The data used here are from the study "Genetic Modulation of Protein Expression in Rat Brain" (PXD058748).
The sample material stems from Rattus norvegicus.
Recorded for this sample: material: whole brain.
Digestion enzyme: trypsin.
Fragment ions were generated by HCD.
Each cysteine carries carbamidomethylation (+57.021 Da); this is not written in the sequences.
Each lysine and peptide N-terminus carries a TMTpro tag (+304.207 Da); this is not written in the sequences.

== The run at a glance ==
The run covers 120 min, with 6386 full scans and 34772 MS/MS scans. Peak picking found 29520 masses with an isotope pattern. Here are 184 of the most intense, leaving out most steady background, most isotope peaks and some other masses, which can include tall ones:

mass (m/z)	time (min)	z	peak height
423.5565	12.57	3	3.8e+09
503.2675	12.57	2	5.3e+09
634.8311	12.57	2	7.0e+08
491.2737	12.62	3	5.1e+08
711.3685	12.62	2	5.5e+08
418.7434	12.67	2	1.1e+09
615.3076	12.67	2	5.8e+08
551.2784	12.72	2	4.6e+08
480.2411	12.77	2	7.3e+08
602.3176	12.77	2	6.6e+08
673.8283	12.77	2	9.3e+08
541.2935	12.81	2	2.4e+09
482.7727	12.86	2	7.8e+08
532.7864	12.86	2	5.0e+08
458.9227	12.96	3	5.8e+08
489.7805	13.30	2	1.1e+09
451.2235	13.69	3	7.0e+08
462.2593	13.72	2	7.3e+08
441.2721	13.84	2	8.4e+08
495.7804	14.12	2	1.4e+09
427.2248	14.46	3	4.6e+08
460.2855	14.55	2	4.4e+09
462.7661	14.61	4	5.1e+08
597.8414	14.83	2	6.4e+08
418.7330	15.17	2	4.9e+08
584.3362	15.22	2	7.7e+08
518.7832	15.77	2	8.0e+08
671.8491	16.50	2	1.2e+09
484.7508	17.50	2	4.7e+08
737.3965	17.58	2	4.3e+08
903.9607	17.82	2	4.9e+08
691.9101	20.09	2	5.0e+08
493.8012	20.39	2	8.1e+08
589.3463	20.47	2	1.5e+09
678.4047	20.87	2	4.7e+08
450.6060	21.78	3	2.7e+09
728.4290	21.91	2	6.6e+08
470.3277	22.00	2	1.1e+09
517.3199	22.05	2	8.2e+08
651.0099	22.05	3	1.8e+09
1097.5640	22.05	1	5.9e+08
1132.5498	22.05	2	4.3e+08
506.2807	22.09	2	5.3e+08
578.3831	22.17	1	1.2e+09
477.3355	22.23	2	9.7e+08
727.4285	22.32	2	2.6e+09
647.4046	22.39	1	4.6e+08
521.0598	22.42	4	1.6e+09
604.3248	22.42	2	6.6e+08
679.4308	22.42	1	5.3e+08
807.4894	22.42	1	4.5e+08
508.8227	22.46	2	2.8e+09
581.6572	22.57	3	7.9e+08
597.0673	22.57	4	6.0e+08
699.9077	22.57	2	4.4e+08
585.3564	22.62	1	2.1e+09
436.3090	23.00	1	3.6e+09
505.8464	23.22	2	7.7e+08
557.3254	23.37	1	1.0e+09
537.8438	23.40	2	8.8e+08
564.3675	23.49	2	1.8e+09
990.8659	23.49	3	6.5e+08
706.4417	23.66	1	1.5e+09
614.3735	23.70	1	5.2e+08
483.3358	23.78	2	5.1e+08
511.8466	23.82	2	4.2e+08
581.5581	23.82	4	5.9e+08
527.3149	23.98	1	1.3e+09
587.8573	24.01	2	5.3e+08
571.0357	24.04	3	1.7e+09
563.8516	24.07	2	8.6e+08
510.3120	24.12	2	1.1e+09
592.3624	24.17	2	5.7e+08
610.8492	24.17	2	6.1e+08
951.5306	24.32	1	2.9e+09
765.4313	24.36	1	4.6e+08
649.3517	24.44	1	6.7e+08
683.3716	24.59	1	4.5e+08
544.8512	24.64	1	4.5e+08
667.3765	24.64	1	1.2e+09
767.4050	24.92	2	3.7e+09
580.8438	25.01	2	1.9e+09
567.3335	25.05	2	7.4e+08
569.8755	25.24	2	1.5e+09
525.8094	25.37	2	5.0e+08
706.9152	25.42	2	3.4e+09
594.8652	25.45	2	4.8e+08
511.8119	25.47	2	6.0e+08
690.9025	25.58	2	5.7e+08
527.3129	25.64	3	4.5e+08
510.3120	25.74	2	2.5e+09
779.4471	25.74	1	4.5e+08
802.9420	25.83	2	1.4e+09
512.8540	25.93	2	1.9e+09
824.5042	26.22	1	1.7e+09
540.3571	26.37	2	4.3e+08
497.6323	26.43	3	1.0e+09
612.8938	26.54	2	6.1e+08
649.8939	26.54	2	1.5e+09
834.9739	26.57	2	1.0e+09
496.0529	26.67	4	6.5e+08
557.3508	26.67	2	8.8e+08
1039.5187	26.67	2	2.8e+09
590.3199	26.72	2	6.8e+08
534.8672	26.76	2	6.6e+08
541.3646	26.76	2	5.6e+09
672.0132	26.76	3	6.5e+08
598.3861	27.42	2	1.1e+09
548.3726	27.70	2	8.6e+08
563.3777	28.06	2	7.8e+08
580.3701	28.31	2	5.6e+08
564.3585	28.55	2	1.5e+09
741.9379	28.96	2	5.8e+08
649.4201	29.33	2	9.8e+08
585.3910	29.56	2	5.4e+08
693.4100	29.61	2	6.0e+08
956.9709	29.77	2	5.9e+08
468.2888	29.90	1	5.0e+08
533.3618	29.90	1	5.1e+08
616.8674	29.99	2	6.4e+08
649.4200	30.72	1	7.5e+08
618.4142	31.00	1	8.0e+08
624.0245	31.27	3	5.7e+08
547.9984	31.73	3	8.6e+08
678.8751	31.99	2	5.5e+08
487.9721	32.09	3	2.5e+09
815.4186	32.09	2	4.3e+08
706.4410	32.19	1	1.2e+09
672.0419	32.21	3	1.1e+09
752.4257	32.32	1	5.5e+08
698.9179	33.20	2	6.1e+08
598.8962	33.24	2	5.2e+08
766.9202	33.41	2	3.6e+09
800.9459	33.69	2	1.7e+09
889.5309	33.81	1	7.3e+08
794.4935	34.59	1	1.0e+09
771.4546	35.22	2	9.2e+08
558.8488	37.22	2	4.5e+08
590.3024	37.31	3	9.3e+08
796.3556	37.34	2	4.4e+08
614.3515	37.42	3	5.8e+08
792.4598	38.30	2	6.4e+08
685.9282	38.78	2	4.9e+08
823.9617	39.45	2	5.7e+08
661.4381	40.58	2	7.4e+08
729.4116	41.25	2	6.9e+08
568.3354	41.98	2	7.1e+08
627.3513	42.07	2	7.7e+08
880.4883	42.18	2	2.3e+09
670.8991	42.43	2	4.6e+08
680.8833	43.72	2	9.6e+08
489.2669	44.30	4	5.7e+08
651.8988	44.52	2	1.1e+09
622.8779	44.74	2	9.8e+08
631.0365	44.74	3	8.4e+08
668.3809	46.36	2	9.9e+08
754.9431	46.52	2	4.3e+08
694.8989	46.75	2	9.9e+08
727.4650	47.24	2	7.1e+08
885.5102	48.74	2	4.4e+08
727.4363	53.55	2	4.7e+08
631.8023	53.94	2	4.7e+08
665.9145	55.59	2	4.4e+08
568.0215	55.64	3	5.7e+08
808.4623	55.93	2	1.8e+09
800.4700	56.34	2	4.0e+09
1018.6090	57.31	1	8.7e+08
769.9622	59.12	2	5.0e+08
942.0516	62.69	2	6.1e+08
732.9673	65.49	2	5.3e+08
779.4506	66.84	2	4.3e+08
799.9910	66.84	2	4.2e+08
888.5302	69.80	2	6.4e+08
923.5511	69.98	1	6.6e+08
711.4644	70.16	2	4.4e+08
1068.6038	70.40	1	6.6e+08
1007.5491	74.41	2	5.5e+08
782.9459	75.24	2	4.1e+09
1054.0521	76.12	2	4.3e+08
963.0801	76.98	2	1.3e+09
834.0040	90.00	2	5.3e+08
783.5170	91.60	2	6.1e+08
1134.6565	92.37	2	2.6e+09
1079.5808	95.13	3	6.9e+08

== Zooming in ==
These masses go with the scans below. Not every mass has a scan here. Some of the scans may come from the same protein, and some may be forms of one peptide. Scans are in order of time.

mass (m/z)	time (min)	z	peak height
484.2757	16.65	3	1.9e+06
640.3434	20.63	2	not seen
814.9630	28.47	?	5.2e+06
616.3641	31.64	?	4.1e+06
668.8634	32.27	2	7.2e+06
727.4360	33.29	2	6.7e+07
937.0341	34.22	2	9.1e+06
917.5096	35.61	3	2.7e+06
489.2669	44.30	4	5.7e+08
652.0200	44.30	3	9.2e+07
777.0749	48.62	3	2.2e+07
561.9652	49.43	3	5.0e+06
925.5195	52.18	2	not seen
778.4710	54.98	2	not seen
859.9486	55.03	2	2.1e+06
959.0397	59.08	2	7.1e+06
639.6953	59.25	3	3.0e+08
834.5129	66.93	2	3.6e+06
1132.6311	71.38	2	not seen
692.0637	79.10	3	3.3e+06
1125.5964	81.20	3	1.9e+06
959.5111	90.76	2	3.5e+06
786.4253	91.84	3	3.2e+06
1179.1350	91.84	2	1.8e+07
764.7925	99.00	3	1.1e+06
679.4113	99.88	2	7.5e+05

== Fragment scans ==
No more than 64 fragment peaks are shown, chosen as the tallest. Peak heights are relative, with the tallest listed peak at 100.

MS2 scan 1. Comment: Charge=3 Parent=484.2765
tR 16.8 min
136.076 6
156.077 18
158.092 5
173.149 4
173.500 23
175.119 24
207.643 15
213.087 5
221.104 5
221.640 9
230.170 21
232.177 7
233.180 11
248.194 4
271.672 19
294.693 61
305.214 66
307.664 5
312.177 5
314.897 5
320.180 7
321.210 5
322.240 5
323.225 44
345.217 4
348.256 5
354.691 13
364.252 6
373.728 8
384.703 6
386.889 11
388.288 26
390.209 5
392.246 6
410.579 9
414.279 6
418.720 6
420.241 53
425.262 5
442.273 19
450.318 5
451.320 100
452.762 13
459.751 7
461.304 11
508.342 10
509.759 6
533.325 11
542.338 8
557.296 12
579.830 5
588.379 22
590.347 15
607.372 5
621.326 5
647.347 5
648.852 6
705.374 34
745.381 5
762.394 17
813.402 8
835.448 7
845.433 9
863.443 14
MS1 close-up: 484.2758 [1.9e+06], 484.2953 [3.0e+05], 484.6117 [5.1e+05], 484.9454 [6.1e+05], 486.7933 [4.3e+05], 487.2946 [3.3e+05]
Putative IDs:
1. DIGDGTHK (99%)
Matched peaks: {"294.693": "y2(2+)", "305.214": "intact tag", "345.217": "y3(2+)", "373.728": "y4(2+)", "392.246": "a1", "420.241": "b1", "451.320": "y1", "459.751": "y6(2+)", "533.325": "b2", "588.379": "y2", "590.347": "b3", "705.374": "b4", "762.394": "b5", "835.448": "a6", "845.433": "b6-H2O", "863.443": "b6"}

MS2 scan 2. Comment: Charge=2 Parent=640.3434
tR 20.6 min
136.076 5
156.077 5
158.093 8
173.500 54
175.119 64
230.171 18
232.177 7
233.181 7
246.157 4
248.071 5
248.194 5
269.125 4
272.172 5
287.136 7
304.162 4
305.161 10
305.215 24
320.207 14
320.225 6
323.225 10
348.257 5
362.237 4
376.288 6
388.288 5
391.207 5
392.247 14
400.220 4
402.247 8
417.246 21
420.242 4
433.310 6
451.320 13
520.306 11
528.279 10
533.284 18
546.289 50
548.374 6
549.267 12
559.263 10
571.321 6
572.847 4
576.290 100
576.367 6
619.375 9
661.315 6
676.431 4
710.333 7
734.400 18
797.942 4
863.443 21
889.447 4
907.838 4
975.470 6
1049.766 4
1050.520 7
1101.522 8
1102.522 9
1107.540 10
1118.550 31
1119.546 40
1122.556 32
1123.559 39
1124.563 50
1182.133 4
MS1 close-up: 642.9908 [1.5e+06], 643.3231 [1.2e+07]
Putative IDs:
1. SQVDELER (99%)
Matched peaks: {"158.093": "y1-NH3", "175.119": "y1", "287.136": "y2-NH3", "304.162": "y2", "305.215": "intact tag", "392.247": "b1", "400.220": "y3-NH3", "417.246": "y3", "520.306": "b2", "528.279": "y4-H2O", "546.289": "y4", "619.375": "b3", "661.315": "y5", "734.400": "b4", "863.443": "b5"}

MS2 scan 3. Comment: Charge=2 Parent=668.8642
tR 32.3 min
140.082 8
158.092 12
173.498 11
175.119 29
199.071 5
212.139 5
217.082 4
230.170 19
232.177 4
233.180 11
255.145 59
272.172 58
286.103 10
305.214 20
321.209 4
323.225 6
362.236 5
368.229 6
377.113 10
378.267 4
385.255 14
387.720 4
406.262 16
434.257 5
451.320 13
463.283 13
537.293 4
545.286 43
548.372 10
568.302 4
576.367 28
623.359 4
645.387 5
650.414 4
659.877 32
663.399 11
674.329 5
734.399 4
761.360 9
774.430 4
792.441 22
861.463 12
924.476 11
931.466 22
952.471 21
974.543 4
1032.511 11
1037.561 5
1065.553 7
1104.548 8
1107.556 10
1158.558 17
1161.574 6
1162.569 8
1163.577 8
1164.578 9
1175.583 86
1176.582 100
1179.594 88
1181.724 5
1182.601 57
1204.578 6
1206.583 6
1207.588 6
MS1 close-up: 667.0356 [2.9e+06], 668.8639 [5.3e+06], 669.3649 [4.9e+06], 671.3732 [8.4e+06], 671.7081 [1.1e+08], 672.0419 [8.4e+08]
Putative IDs:
1. TGISECLPR (99%)
Matched peaks: {"158.092": "y1-NH3", "175.119": "y1", "255.145": "y2-NH3", "272.172": "y2", "305.214": "intact tag", "368.229": "y3-NH3", "377.113": "internal-SEC", "378.267": "a1", "385.255": "y3", "406.262": "b1", "463.283": "b2", "545.286": "y4", "548.372": "a3", "576.367": "b3", "645.387": "b4-H2O", "663.399": "b4", "674.329": "y5", "761.360": "y6", "774.430": "b5-H2O", "792.441": "b5", "924.476": "a6", "931.466": "y8", "952.471": "b6", "1037.561": "a7", "1065.553": "b7"}

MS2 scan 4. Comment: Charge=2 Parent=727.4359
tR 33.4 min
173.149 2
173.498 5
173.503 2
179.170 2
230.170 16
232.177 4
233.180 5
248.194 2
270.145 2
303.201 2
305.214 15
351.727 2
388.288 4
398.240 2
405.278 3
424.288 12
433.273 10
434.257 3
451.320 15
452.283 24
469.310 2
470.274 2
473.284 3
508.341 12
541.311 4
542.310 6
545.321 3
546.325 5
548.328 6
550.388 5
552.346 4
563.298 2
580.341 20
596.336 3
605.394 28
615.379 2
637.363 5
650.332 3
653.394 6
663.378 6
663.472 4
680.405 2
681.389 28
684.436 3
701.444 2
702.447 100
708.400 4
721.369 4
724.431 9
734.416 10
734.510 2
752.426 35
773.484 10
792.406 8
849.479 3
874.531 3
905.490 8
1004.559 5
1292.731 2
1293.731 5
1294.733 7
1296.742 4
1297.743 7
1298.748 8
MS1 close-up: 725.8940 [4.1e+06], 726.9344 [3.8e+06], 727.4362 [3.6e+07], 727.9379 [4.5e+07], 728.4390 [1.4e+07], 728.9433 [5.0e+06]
Putative IDs:
1. FQTAPPGK (99%)
Matched peaks: {"270.145": "internal-TAP", "305.214": "intact tag", "351.727": "y4(2+)", "424.288": "a1", "451.320": "y1", "452.283": "b1", "508.341": "y2", "552.346": "a2", "580.341": "b2", "605.394": "y3", "653.394": "a3", "663.378": "b3-H2O", "681.389": "b3", "684.436": "y4-H2O", "702.447": "y4", "724.431": "a4", "734.416": "b4-H2O", "752.426": "b4", "773.484": "y5", "849.479": "b5", "874.531": "y6"}

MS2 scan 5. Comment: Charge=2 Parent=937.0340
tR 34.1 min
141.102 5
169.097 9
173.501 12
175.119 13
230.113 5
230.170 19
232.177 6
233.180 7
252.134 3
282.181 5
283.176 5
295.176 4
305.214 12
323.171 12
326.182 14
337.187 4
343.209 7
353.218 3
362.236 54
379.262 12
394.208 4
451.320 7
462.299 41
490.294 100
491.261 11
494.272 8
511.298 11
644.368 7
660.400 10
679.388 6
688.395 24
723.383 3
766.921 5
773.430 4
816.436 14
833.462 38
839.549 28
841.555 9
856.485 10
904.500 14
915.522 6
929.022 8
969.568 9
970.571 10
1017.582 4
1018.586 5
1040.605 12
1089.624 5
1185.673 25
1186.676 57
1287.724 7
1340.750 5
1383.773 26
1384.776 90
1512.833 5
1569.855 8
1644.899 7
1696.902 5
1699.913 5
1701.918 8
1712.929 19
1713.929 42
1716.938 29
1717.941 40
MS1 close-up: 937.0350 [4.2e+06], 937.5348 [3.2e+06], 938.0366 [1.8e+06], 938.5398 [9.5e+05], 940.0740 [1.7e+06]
Putative IDs:
1. GQPTPALAPGPAPAPAR (99%)
Matched peaks: {"141.102": "internal-PA-CO", "169.097": "internal-PA", "175.119": "y1", "252.134": "internal-PGP", "282.181": "internal-PAL", "305.214": "intact tag", "323.171": "internal-APGP", "326.182": "y3-NH3", "337.187": "internal-PAPA", "343.209": "y3", "353.218": "internal-PALA", "362.236": "b1", "462.299": "a2", "490.294": "b2", "491.261": "internal-PGPAPA", "494.272": "y5-NH3", "511.298": "y5", "660.400": "a4", "679.388": "y7", "688.395": "b4", "816.436": "y9-NH3", "833.462": "y9", "856.485": "b6", "904.500": "y10", "969.568": "b7", "970.571": "b7+i", "1017.582": "y11", "1018.586": "y11+i", "1040.605": "b8", "1185.673": "y13", "1383.773": "y15"}

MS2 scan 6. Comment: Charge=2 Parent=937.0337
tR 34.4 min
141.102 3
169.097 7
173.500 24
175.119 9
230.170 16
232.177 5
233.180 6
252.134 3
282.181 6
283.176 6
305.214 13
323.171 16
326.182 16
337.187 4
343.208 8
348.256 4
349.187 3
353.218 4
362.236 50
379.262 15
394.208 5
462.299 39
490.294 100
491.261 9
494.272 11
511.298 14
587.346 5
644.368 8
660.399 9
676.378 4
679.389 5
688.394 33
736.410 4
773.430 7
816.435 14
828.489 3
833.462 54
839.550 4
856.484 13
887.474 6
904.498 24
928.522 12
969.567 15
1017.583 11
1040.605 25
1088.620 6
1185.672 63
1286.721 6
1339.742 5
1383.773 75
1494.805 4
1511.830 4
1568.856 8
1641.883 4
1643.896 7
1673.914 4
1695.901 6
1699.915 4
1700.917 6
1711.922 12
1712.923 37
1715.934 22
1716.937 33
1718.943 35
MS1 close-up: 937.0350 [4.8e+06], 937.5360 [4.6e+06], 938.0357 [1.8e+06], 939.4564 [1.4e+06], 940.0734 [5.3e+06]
The same precursor as scan 5 and at about the same time. Shared peaks include that scan's y3, y5, y7, y9, y10, y11, y13 and y15.
Putative IDs:
1. GQPTPALAPGPAPAPAR (99%)
Matched peaks: {"141.102": "internal-PA-CO", "169.097": "internal-PA", "175.119": "y1", "252.134": "internal-PGP", "282.181": "internal-PAL", "305.214": "intact tag", "323.171": "internal-APGP", "326.182": "y3-NH3", "337.187": "internal-PAPA", "343.208": "y3", "353.218": "internal-PALA", "362.236": "b1", "462.299": "a2", "490.294": "b2", "491.261": "internal-PGPAPA", "494.272": "y5-NH3", "511.298": "y5", "587.346": "b3", "660.399": "a4", "679.389": "y7", "688.394": "b4", "736.410": "y8", "816.435": "y9-NH3", "828.489": "a6", "833.462": "y9", "856.484": "b6", "887.474": "y10-NH3", "904.498": "y10", "928.522": "precursor-NH3(2+)", "969.567": "b7", "1017.583": "y11", "1040.605": "b8", "1088.620": "y12", "1185.672": "y13", "1286.721": "y14", "1383.773": "y15", "1494.805": "y16-NH3", "1511.830": "y16"}

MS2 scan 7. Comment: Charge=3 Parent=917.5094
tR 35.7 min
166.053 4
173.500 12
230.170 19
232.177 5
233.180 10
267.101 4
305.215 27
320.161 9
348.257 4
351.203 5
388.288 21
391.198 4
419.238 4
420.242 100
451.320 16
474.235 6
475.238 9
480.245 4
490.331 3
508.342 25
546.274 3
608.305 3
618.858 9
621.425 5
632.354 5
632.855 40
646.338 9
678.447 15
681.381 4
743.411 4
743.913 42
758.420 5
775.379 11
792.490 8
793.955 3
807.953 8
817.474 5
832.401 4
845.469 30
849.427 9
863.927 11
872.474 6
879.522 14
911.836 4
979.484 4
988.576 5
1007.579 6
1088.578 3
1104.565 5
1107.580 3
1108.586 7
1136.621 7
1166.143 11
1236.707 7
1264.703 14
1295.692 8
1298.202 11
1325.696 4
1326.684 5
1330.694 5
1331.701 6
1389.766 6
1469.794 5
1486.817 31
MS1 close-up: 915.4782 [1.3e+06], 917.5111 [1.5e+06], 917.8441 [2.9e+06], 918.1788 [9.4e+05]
Putative IDs:
1. DPEEGKPPGVEQSNGLGK (99%)
Matched peaks: {"305.215": "intact tag", "351.203": "internal-PPGV", "420.242": "b1", "451.320": "y1", "480.245": "internal-PPGVE", "490.331": "y2-H2O", "508.342": "y2", "608.305": "internal-PPGVEQ", "621.425": "y3", "632.855": "b6(2+)", "646.338": "b3", "678.447": "y4", "681.381": "b7(2+)", "743.913": "y12(2+)", "758.420": "b9(2+)", "775.379": "b4", "792.490": "y5", "807.953": "b10(2+)", "832.401": "b5", "845.469": "internal-PEEGK", "872.474": "b11(2+)", "879.522": "y6", "911.836": "precursor-NH3(3+)", "988.576": "y14(2+)", "1007.579": "y7", "1136.621": "y8", "1166.143": "y17(2+)", "1236.707": "a6", "1264.703": "b6", "1389.766": "y11", "1469.794": "y12-NH3", "1486.817": "y12"}

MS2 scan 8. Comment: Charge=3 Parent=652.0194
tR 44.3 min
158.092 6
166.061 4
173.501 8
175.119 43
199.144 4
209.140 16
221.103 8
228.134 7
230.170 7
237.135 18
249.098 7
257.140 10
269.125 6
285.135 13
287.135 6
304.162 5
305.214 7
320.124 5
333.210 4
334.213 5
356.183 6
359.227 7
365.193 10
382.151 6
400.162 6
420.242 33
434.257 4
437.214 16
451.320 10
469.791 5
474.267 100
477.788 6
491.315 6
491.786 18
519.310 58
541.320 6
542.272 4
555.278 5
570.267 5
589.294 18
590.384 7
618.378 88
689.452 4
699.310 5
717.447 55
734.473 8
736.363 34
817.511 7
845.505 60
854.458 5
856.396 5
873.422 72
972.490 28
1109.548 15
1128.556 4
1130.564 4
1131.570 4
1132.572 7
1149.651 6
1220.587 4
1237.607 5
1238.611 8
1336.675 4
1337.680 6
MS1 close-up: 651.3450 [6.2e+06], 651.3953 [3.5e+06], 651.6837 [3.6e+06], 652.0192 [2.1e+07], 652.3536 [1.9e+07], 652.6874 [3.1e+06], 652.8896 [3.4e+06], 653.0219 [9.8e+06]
Putative IDs:
1. DVVVQHVHFDGLER (99%)
Matched peaks: {"158.092": "y1-NH3", "175.119": "y1", "199.144": "internal-VV", "209.140": "internal-HV-CO", "228.134": "internal-VQ", "237.135": "internal-HV", "257.140": "internal-HF-CO", "285.135": "internal-HF", "287.135": "y2-NH3", "304.162": "y2", "305.214": "intact tag", "320.124": "internal-FDG", "365.193": "internal-VQH", "400.162": "internal-HFD", "420.242": "b1", "437.214": "y7(2+)", "474.267": "y4", "491.315": "a2", "491.786": "b6(2+)", "519.310": "b2", "541.320": "b7(2+)", "555.278": "y9(2+)", "589.294": "y5", "590.384": "a3", "618.378": "b3", "689.452": "a4", "717.447": "b4", "736.363": "y6", "817.511": "a5", "845.505": "b5", "856.396": "y7-NH3", "873.422": "y7", "972.490": "y8", "1109.548": "y9", "1220.587": "y10-NH3", "1237.607": "y10", "1336.675": "y11", "1337.680": "y11+i"}

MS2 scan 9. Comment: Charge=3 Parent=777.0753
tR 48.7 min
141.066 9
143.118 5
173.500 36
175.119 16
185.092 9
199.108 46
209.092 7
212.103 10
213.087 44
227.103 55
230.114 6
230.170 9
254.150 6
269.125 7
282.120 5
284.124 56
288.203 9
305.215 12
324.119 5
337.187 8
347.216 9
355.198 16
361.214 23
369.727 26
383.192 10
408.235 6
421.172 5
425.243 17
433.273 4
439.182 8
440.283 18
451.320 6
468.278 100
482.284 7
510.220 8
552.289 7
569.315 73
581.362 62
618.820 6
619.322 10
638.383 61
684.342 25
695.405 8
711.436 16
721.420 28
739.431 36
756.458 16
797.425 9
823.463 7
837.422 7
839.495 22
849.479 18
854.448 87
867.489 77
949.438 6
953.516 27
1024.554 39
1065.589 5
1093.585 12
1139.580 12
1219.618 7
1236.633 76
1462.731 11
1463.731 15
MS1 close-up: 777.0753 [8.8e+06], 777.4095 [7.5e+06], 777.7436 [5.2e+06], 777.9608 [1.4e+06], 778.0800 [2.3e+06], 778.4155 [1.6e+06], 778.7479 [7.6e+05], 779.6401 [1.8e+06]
Putative IDs:
1. YLGTQPEPDAVGLDSGHIR (99%)
Matched peaks: {"175.119": "y1", "185.092": "internal-PD-CO", "199.108": "internal-PE-CO", "209.092": "internal-PE-H2O", "212.103": "internal-TQ-H2O", "213.087": "internal-PD", "227.103": "internal-PE", "230.114": "internal-TQ", "282.120": "internal-SGH", "284.124": "internal-PDA", "288.203": "y2", "305.215": "intact tag", "383.192": "internal-PDAV", "408.235": "y3-NH3", "439.182": "internal-PEPD", "440.283": "a1", "468.278": "b1", "482.284": "y4", "510.220": "internal-PEPDA", "552.289": "y5-NH3", "569.315": "y5", "581.362": "b2", "618.820": "y12(2+)", "638.383": "b3", "684.342": "y6", "711.436": "a4", "721.420": "b4-H2O", "739.431": "b4", "797.425": "y7", "837.422": "y8-NH3", "839.495": "a5", "849.479": "b5-H2O", "854.448": "y8", "867.489": "b5", "953.516": "y9", "1024.554": "y10", "1065.589": "a7", "1093.585": "b7", "1139.580": "y11", "1236.633": "y12", "1462.731": "y14", "1463.731": "y14+i"}

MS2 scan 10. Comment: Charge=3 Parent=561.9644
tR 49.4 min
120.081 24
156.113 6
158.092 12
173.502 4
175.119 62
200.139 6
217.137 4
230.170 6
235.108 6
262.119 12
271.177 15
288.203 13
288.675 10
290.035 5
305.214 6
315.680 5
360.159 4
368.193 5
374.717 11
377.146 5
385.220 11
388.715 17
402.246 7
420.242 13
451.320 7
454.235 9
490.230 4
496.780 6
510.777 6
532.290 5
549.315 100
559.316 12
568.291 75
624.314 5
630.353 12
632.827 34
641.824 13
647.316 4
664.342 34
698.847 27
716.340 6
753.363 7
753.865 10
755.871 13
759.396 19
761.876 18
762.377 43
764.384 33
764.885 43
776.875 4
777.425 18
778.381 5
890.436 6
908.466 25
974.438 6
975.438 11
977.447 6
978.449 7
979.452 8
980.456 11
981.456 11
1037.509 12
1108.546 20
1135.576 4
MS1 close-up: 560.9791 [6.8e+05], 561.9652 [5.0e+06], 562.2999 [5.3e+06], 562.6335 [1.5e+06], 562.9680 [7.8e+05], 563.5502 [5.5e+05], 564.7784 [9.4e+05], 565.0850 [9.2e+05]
Putative IDs:
1. DRAEMIDFNIR (99%)
Matched peaks: {"120.081": "imm. F", "158.092": "y1-NH3", "175.119": "y1", "262.119": "internal-FN", "271.177": "y2-NH3", "288.203": "y2", "288.675": "b2(2+)", "305.214": "intact tag", "315.680": "b3-NH3(2+)", "360.159": "internal-MID", "377.146": "internal-DFN", "385.220": "y3-NH3", "388.715": "b4(2+)", "402.246": "y3", "420.242": "b1", "454.235": "b5(2+)", "490.230": "internal-IDFN", "510.777": "b6(2+)", "532.290": "y4-NH3", "549.315": "y4", "559.316": "b2-NH3", "568.291": "b7(2+)", "624.314": "y10-NH3(2+)", "630.353": "b3-NH3", "632.827": "y10(2+)", "641.824": "b8(2+)", "647.316": "y5-NH3", "664.342": "y5", "698.847": "b9(2+)", "759.396": "b4-NH3", "777.425": "y6", "890.436": "b5-NH3", "908.466": "y7", "1037.509": "y8", "1108.546": "y9", "1135.576": "b7"}

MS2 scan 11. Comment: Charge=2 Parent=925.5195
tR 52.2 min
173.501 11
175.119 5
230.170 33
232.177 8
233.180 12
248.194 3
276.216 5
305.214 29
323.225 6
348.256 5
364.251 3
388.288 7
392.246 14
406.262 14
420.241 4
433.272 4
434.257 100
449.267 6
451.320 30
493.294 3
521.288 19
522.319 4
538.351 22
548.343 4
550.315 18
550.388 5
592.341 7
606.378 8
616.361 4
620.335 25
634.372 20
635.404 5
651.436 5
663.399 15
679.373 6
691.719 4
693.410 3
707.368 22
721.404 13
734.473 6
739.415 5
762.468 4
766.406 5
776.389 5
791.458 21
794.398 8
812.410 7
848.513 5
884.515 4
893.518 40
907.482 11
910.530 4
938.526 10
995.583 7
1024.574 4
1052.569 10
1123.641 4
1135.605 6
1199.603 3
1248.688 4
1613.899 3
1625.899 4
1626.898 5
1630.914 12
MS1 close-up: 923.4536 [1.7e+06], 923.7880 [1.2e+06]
Putative IDs:
1. SGTLQFNM(ox)ISK (99%)
Matched peaks: {"305.214": "intact tag", "364.251": "a1", "392.246": "b1", "449.267": "b2", "451.320": "y1", "521.288": "y6-H2O(2+)", "522.319": "a3", "538.351": "y2", "550.315": "b3", "635.404": "a4", "651.436": "y3", "663.399": "b4", "734.473": "y4-CH4SO", "791.458": "b5", "848.513": "y5-CH4SO", "893.518": "precursor-CH4SO(2+)", "910.530": "a6", "938.526": "b6", "995.583": "y6-CH4SO", "1024.574": "a7", "1052.569": "b7", "1123.641": "y7-CH4SO", "1135.605": "b8-CH4SO", "1199.603": "b8", "1248.688": "b9-CH4SO"}

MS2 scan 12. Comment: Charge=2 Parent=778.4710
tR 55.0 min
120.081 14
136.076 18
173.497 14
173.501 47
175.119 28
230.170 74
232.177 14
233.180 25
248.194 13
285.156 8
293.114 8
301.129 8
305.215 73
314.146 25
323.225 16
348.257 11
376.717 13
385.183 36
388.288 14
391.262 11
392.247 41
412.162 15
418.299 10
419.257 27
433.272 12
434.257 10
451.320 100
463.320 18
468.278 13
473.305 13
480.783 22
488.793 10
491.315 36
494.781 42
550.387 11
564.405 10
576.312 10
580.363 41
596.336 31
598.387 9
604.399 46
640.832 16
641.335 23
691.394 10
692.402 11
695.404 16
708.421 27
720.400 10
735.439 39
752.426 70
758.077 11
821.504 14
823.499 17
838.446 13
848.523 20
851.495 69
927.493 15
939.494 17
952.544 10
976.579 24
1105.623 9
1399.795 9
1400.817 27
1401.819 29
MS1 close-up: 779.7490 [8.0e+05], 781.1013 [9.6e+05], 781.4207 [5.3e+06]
Putative IDs:
1. SVIMLQEK (99%)
Matched peaks: {"305.215": "intact tag", "392.247": "b1", "451.320": "y1", "463.320": "a2", "473.305": "b2-H2O", "491.315": "b2", "580.363": "y2", "604.399": "b3", "691.394": "y3-NH3", "708.421": "y3", "735.439": "b4", "821.504": "y4", "848.523": "b5", "952.544": "y5", "976.579": "b6", "1105.623": "b7"}

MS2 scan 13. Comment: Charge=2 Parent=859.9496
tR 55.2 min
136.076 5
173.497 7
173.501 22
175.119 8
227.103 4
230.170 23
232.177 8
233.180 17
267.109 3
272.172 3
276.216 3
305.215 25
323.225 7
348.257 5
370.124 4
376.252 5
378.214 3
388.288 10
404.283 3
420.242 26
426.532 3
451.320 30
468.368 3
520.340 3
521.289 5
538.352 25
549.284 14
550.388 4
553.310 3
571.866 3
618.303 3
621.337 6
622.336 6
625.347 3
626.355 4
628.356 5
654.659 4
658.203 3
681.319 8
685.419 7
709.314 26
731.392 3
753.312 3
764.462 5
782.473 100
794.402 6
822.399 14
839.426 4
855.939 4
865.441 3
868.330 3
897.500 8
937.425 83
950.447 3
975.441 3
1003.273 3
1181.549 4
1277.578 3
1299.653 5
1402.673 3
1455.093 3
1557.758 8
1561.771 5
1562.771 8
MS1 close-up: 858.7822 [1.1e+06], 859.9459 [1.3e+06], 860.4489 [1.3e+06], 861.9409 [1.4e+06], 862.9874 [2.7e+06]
Putative IDs:
1. DECIDPFSK (99%)
Matched peaks: {"305.215": "intact tag", "420.242": "b1", "451.320": "y1", "520.340": "y2-H2O", "521.289": "a2", "538.352": "y2", "549.284": "b2", "681.319": "a3", "685.419": "y3", "709.314": "b3", "764.462": "y4-H2O", "782.473": "y4", "794.402": "a4", "822.399": "b4", "897.500": "y5", "937.425": "b5", "1181.549": "b7", "1299.653": "y8"}

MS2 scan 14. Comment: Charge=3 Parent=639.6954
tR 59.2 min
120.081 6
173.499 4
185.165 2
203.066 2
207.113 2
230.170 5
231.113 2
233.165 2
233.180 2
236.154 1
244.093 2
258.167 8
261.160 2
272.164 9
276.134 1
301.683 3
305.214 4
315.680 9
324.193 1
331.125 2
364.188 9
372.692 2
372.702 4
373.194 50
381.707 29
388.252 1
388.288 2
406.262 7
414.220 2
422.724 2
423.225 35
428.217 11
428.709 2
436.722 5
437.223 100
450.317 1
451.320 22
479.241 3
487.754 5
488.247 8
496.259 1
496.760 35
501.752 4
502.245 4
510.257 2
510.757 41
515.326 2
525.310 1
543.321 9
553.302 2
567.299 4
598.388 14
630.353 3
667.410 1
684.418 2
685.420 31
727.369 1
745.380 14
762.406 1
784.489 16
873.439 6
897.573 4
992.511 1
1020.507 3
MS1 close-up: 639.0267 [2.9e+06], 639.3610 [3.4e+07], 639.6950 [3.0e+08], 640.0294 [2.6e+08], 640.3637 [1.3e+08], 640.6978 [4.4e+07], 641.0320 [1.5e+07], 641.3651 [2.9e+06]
Putative IDs:
1. THSDQFLVSFK (99%)
Matched peaks: {"120.081": "imm. F", "203.066": "internal-SD", "233.165": "internal-FL-CO", "244.093": "internal-DQ", "261.160": "internal-FL", "272.164": "b2(2+)", "276.134": "internal-QF", "305.214": "intact tag", "315.680": "b3(2+)", "331.125": "internal-SDQ", "364.188": "b4-H2O(2+)", "373.194": "b4(2+)", "406.262": "b1", "428.217": "b5-H2O(2+)", "428.709": "b5-NH3(2+)", "437.223": "b5(2+)", "451.320": "y1", "501.752": "b6-H2O(2+)", "502.245": "b6-NH3(2+)", "510.757": "b6(2+)", "515.326": "a2", "525.310": "b2-H2O", "543.321": "b2", "567.299": "b7(2+)", "598.388": "y2", "630.353": "b3", "667.410": "y3-H2O", "685.420": "y3", "727.369": "b4-H2O", "745.380": "b4", "784.489": "y4", "873.439": "b5", "897.573": "y5", "992.511": "a6", "1020.507": "b6"}

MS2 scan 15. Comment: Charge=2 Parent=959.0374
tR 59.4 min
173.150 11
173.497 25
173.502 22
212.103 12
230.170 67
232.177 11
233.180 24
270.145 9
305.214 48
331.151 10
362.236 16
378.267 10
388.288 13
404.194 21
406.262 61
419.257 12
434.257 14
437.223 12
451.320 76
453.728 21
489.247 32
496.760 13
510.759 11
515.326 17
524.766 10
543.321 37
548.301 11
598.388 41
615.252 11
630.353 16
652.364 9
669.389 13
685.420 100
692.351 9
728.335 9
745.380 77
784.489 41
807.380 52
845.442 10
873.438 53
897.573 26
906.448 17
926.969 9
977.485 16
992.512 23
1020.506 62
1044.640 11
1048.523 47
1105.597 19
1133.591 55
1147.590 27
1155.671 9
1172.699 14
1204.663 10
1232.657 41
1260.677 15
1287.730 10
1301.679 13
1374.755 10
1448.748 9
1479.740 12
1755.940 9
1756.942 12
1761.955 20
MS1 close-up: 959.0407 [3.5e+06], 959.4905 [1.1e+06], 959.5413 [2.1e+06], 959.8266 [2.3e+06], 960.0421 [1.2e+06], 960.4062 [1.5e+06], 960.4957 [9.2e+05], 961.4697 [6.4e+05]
The same neutral mass as scan 14, at another charge and at about the same time. Recurring here: that scan's b5(2+), b6, b6(2+), y1, y2, y3, y4 and y5.
Putative IDs:
1. THSDQFLVSFK (99%)
Matched peaks: {"305.214": "intact tag", "378.267": "a1", "406.262": "b1", "437.223": "b5(2+)", "451.320": "y1", "510.759": "b6(2+)", "515.326": "a2", "543.321": "b2", "598.388": "y2", "630.353": "b3", "685.420": "y3", "745.380": "b4", "784.489": "y4", "845.442": "a5", "873.438": "b5", "897.573": "y5", "992.512": "a6", "1020.506": "b6", "1044.640": "y6", "1105.597": "a7", "1133.591": "b7", "1155.671": "y7-NH3", "1172.699": "y7", "1204.663": "a8", "1232.657": "b8", "1287.730": "y8", "1301.679": "b9-H2O", "1374.755": "y9", "1448.748": "b10-H2O"}

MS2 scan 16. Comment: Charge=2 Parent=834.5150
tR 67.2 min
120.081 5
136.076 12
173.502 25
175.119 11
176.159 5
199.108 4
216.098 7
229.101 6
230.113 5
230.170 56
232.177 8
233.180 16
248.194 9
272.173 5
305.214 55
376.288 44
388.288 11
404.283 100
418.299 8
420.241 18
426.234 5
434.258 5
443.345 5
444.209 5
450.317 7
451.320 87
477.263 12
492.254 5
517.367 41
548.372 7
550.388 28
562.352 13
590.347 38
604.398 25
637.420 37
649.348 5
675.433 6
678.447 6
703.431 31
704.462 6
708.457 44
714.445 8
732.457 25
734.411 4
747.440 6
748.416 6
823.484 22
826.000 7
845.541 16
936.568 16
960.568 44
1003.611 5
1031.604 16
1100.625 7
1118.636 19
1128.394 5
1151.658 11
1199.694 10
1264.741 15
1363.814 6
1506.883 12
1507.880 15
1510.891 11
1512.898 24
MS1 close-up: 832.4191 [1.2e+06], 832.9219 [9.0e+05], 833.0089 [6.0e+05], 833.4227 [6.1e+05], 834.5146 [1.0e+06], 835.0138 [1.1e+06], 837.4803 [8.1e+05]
Putative IDs:
1. VLSQLDASVK (99%)
Matched peaks: {"216.098": "internal-SQ", "305.214": "intact tag", "376.288": "a1", "404.283": "b1", "444.209": "internal-SQLD", "451.320": "y1", "517.367": "b2", "550.388": "y2", "604.398": "b3", "637.420": "y3", "704.462": "a4", "708.457": "y4", "714.445": "b4-H2O", "732.457": "b4", "823.484": "y5", "826.000": "precursor-NH3(2+)", "845.541": "b5", "936.568": "y6", "960.568": "b6", "1003.611": "a7", "1031.604": "b7", "1100.625": "b8-H2O", "1118.636": "b8", "1151.658": "y8", "1199.694": "b9-H2O", "1264.741": "y9"}

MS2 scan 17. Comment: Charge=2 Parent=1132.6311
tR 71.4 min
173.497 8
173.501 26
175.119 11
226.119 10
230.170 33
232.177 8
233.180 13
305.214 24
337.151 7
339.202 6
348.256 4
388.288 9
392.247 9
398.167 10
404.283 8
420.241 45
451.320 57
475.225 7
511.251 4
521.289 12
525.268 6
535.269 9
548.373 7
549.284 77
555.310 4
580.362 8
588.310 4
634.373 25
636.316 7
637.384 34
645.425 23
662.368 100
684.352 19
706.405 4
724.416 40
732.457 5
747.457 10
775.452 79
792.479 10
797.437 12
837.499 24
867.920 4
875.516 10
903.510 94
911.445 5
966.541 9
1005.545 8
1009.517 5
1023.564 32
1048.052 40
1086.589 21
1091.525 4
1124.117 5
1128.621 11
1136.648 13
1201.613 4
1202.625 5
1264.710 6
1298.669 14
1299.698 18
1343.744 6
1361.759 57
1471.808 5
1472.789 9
Putative IDs:
1. DELIQPQLGELSGEK (99%)
Matched peaks: {"226.119": "internal-QP", "305.214": "intact tag", "339.202": "internal-IQP", "392.247": "a1", "420.241": "b1", "451.320": "y1", "521.289": "a2", "525.268": "internal-PQLGE", "549.284": "b2", "580.362": "y2", "634.373": "a3", "637.384": "y3", "662.368": "b3", "706.405": "y4-H2O", "724.416": "y4", "747.457": "a4", "775.452": "b4", "837.499": "y5", "875.516": "a5", "903.510": "b5", "966.541": "y6", "1005.545": "y7-H2O", "1023.564": "y7", "1124.117": "precursor-NH3(2+)", "1128.621": "b7", "1136.648": "y8", "1264.710": "y9", "1343.744": "y10-H2O", "1361.759": "y10", "1471.808": "y11-H2O", "1472.789": "y11-NH3"}

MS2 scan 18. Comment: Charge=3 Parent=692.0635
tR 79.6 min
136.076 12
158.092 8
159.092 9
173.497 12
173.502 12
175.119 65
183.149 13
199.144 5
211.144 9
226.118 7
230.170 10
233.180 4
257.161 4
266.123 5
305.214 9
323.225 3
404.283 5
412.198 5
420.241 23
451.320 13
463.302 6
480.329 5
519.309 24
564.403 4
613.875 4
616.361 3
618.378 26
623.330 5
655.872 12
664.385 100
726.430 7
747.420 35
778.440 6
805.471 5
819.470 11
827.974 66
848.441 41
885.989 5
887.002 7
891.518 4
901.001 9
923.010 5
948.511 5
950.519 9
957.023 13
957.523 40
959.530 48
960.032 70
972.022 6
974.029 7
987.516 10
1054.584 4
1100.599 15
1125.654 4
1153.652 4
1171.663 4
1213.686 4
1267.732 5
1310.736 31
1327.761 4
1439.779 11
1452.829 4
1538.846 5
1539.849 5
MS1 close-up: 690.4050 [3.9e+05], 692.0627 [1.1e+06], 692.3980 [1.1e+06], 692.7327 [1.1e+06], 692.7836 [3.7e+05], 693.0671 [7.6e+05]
Putative IDs:
1. DVVEPLLRPQWYVR (99%)
Matched peaks: {"136.076": "imm. Y", "158.092": "y1-NH3", "159.092": "imm. W", "175.119": "y1", "183.149": "internal-PL-CO", "199.144": "internal-VV", "211.144": "internal-PL", "226.118": "internal-PQ", "257.161": "y2-NH3", "305.214": "intact tag", "412.198": "internal-PQW", "420.241": "b1", "480.329": "internal-PLLR", "519.309": "b2", "613.875": "b8(2+)", "618.378": "b3", "623.330": "y4", "655.872": "y10-NH3(2+)", "664.385": "y10(2+)", "726.430": "b10(2+)", "747.420": "b4", "778.440": "y12(2+)", "819.470": "b11(2+)", "827.974": "y13(2+)", "848.441": "y6", "901.001": "b12(2+)", "987.516": "y7-NH3", "1100.599": "y8-NH3", "1213.686": "y9-NH3", "1310.736": "y10-NH3", "1327.761": "y10", "1439.779": "y11-NH3", "1538.846": "y12-NH3", "1539.849": "y12-NH3+i"}

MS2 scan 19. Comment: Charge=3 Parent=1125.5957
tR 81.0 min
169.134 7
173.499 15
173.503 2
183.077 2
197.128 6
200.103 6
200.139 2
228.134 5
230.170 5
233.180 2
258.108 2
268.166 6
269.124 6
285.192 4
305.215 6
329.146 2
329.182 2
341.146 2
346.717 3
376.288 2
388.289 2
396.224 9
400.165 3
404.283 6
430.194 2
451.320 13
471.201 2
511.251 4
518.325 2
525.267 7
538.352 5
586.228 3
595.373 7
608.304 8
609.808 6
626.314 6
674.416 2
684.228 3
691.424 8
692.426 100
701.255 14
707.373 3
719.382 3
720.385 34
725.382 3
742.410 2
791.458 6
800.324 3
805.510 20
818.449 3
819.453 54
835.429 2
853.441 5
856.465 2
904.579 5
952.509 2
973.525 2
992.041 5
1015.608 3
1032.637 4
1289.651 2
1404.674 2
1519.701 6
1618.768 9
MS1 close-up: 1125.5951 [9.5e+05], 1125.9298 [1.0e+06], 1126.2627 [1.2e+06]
Putative IDs:
1. VNSDVPGNMADDVPVAQETVQVIPGSK (99%)
Matched peaks: {"169.134": "internal-VP-CO", "197.128": "internal-VP", "200.103": "internal-AQ", "200.139": "internal-VQ-CO", "228.134": "internal-VQ", "258.108": "internal-QE", "268.166": "internal-PVA", "269.124": "internal-PGN", "305.215": "intact tag", "329.146": "internal-AQE", "329.182": "internal-TVQ", "346.717": "y4(2+)", "376.288": "a1", "396.224": "internal-PVAQ", "400.165": "internal-PGNM", "404.283": "b1", "430.194": "internal-AQET", "451.320": "y1", "471.201": "internal-PGNMA", "518.325": "b2", "525.267": "internal-PVAQE", "538.352": "y2", "586.228": "internal-PGNMAD", "595.373": "y3", "626.314": "internal-PVAQET", "674.416": "y4-H2O", "692.426": "y4", "720.385": "b4", "791.458": "a5", "805.510": "y5", "819.453": "b5", "904.579": "y6", "973.525": "b7", "1015.608": "y7-NH3", "1032.637": "y7", "1289.651": "b10", "1404.674": "b11", "1519.701": "b12", "1618.768": "b13"}

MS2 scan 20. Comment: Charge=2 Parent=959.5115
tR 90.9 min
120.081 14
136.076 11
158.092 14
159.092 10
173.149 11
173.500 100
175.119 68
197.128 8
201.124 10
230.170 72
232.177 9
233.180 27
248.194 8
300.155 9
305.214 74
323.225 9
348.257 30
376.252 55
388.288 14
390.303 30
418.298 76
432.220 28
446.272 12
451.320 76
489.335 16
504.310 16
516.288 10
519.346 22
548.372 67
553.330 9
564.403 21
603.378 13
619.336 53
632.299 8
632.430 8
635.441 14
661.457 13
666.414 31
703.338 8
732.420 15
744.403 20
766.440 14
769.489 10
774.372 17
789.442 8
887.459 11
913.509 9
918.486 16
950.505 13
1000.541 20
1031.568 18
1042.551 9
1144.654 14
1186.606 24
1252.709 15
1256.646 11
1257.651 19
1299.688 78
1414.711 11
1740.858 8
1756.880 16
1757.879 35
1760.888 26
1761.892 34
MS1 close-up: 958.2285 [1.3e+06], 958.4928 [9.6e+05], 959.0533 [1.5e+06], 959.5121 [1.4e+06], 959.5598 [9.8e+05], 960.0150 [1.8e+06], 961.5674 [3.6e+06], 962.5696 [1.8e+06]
Putative IDs:
1. AQDLGELLAAAEQER (99%)
Matched peaks: {"158.092": "y1-NH3", "175.119": "y1", "300.155": "internal-LGE", "305.214": "intact tag", "348.257": "a1", "376.252": "b1", "432.220": "y3", "504.310": "b2", "619.336": "b3", "632.299": "y5", "703.338": "y6", "732.420": "b4", "774.372": "y7", "789.442": "b5", "887.459": "y8", "918.486": "b6", "950.505": "precursor-H2O(2+)", "1000.541": "y9", "1031.568": "b7", "1144.654": "b8", "1186.606": "y11", "1299.688": "y12", "1414.711": "y13"}

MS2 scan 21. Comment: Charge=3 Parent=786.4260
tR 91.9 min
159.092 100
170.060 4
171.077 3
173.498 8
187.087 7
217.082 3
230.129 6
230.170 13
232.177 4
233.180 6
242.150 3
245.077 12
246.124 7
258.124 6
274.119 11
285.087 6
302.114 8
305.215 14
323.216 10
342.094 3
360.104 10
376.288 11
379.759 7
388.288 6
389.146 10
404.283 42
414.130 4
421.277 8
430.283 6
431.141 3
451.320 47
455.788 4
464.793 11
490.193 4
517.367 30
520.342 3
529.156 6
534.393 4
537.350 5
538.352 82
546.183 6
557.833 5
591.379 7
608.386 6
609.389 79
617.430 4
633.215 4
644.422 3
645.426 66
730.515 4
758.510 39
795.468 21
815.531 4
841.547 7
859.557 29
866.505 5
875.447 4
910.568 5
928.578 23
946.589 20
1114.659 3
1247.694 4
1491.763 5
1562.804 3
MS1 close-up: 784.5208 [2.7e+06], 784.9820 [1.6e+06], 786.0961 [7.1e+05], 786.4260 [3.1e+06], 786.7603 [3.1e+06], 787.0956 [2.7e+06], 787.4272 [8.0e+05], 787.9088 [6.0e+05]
Putative IDs:
1. VLQLTSWDEDAWASK (99%)
Matched peaks: {"159.092": "imm. W", "217.082": "internal-DE-CO", "230.129": "internal-AW-CO", "242.150": "internal-LQ", "245.077": "internal-DE", "246.124": "internal-SW-CO", "258.124": "internal-AW", "274.119": "internal-SW", "302.114": "internal-WD", "305.215": "intact tag", "342.094": "internal-DED-H2O", "360.104": "internal-DED", "376.288": "a1", "389.146": "internal-SWD", "404.283": "b1", "431.141": "internal-DEDA", "451.320": "y1", "490.193": "internal-TSWD", "517.367": "b2", "520.342": "y2-H2O", "538.352": "y2", "546.183": "internal-WDED", "591.379": "y3-H2O", "609.389": "y3", "617.430": "a3", "645.426": "b3", "730.515": "a4", "758.510": "b4", "795.468": "y4", "841.547": "b5-H2O", "859.557": "b5", "866.505": "y5", "928.578": "b6-H2O", "946.589": "b6", "1114.659": "b7-H2O", "1247.694": "b8", "1491.763": "b10", "1562.804": "b11"}

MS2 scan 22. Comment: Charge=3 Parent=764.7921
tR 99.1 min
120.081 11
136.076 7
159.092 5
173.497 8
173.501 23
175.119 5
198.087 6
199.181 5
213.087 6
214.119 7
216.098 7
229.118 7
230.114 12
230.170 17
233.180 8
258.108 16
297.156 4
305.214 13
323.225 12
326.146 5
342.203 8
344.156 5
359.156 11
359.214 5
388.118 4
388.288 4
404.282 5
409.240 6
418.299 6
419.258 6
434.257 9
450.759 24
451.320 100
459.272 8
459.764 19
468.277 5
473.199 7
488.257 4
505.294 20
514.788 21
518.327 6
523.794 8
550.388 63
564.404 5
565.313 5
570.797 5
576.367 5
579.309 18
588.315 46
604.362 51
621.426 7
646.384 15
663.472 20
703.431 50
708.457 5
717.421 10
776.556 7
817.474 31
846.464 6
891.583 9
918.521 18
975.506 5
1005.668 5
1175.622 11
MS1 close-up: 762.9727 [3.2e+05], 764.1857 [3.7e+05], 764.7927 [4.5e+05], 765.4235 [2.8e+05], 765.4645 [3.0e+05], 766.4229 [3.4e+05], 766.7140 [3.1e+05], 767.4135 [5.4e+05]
Putative IDs:
1. EAVVNTQELLDLLVK (99%)
Matched peaks: {"198.087": "internal-NT-H2O", "214.119": "internal-VN", "216.098": "internal-NT", "229.118": "internal-LD", "230.114": "internal-TQ", "258.108": "internal-QE", "305.214": "intact tag", "326.146": "internal-NTQ-H2O", "342.203": "internal-LLD", "344.156": "internal-NTQ", "359.156": "internal-TQE", "434.257": "b1", "451.320": "y1", "473.199": "internal-NTQE", "505.294": "b2", "550.388": "y2", "576.367": "a3", "604.362": "b3", "663.472": "y3", "703.431": "b4", "776.556": "y4", "817.474": "b5", "891.583": "y5", "918.521": "b6", "1175.622": "b8"}

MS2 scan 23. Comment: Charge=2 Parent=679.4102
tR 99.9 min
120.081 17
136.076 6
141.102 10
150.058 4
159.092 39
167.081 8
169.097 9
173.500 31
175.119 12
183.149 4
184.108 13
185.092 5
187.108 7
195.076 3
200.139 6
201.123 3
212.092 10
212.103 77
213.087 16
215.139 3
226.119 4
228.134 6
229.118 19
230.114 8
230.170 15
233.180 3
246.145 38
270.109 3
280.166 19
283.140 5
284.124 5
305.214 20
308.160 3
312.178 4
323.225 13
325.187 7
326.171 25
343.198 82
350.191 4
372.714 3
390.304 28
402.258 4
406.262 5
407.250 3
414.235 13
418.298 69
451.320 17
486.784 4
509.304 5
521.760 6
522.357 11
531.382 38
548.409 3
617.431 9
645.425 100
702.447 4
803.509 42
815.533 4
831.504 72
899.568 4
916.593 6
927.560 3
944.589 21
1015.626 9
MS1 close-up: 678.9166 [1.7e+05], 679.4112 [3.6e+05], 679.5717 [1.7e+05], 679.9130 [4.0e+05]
Putative IDs:
1. ILNWIAPNL (95%)
Matched peaks: {"141.102": "internal-AP-CO", "159.092": "imm. W", "169.097": "internal-AP", "184.108": "internal-PN-CO", "212.103": "internal-PN", "228.134": "y2-H2O", "229.118": "y2-NH3", "246.145": "y2", "283.140": "internal-APN", "305.214": "intact tag", "325.187": "y3-H2O", "326.171": "y3-NH3", "343.198": "y3", "390.304": "a1", "414.235": "y4", "418.298": "b1", "531.382": "b2", "617.431": "a3", "645.425": "b3", "803.509": "a4", "831.504": "b4", "916.593": "a5", "927.560": "b5-NH3", "944.589": "b5", "1015.626": "b6"}

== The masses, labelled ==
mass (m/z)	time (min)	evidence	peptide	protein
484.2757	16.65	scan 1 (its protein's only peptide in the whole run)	DIGDGTHK	Sema4g (rests on one peptide)
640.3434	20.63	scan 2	SQVDELER	Lrrc45
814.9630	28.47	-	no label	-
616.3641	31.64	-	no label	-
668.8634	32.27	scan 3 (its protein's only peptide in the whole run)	TGISECLPR	Vps35l (rests on one peptide)
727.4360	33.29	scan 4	FQTAPPGK	Slc25a20
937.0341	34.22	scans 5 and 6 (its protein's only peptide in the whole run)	GQPTPALAPGPAPAPAR	Dnajb6 (rests on one peptide)
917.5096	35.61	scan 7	DPEEGKPPGVEQSNGLGK	Ctdp1
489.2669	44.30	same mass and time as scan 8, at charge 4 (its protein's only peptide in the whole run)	DVVVQHVHFDGLER	Samm50 (rests on one peptide)
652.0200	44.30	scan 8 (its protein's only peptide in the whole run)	DVVVQHVHFDGLER	Samm50 (rests on one peptide)
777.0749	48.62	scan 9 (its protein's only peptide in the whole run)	YLGTQPEPDAVGLDSGHIR	Tst (rests on one peptide)
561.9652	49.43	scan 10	DRAEMIDFNIR	Jam2
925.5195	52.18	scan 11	SGTLQFNM(ox)ISK	Jam2
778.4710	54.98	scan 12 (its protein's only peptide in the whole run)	SVIMLQEK	Rapgef1 (rests on one peptide)
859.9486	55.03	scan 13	DECIDPFSK	Ctdp1
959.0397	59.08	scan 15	THSDQFLVSFK	Atp5f1c
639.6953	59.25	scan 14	THSDQFLVSFK	Atp5f1c
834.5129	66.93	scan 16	VLSQLDASVK	Mprip
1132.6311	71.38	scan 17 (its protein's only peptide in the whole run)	DELIQPQLGELSGEK	Armc9 (rests on one peptide)
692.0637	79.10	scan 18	DVVEPLLRPQWYVR	Vars1
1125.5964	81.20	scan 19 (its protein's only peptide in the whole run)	VNSDVPGNMADDVPVAQETVQVIPGSK	Osbpl2 (rests on one peptide)
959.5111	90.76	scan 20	AQDLGELLAAAEQER	Lrrc45
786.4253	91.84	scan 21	VLQLTSWDEDAWASK	Vcl
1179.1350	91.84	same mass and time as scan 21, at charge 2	VLQLTSWDEDAWASK	Vcl
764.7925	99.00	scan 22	EAVVNTQELLDLLVK	Prpf8
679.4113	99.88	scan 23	ILNWIAPNL	Slc25a20

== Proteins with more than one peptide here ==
- Scans 2 and 20: 2 peptides of Leucine rich repeat containing 45 (Lrrc45, A0A0G2K878). These scans cover residues 384-398 and 439-446 of its 735 residues.
- Scans 4 and 23: 2 peptides of Mitochondrial carnitine/acylcarnitine carrier protein (Slc25a20, P97521). These scans cover residues 237-244 and 293-301 of its 301 residues.
- Scans 7 and 13: 2 peptides of RNA polymerase II subunit A C-terminal domain phosphatase (Ctdp1, A0A0G2K0J7). These scans cover residues 332-340 and 419-436 of its 1030 residues.
- Scans 10 and 11: 2 peptides of Junctional adhesion molecule B (Jam2, Q3MHC0). These scans cover residues 86-96 and 196-206 of its 298 residues.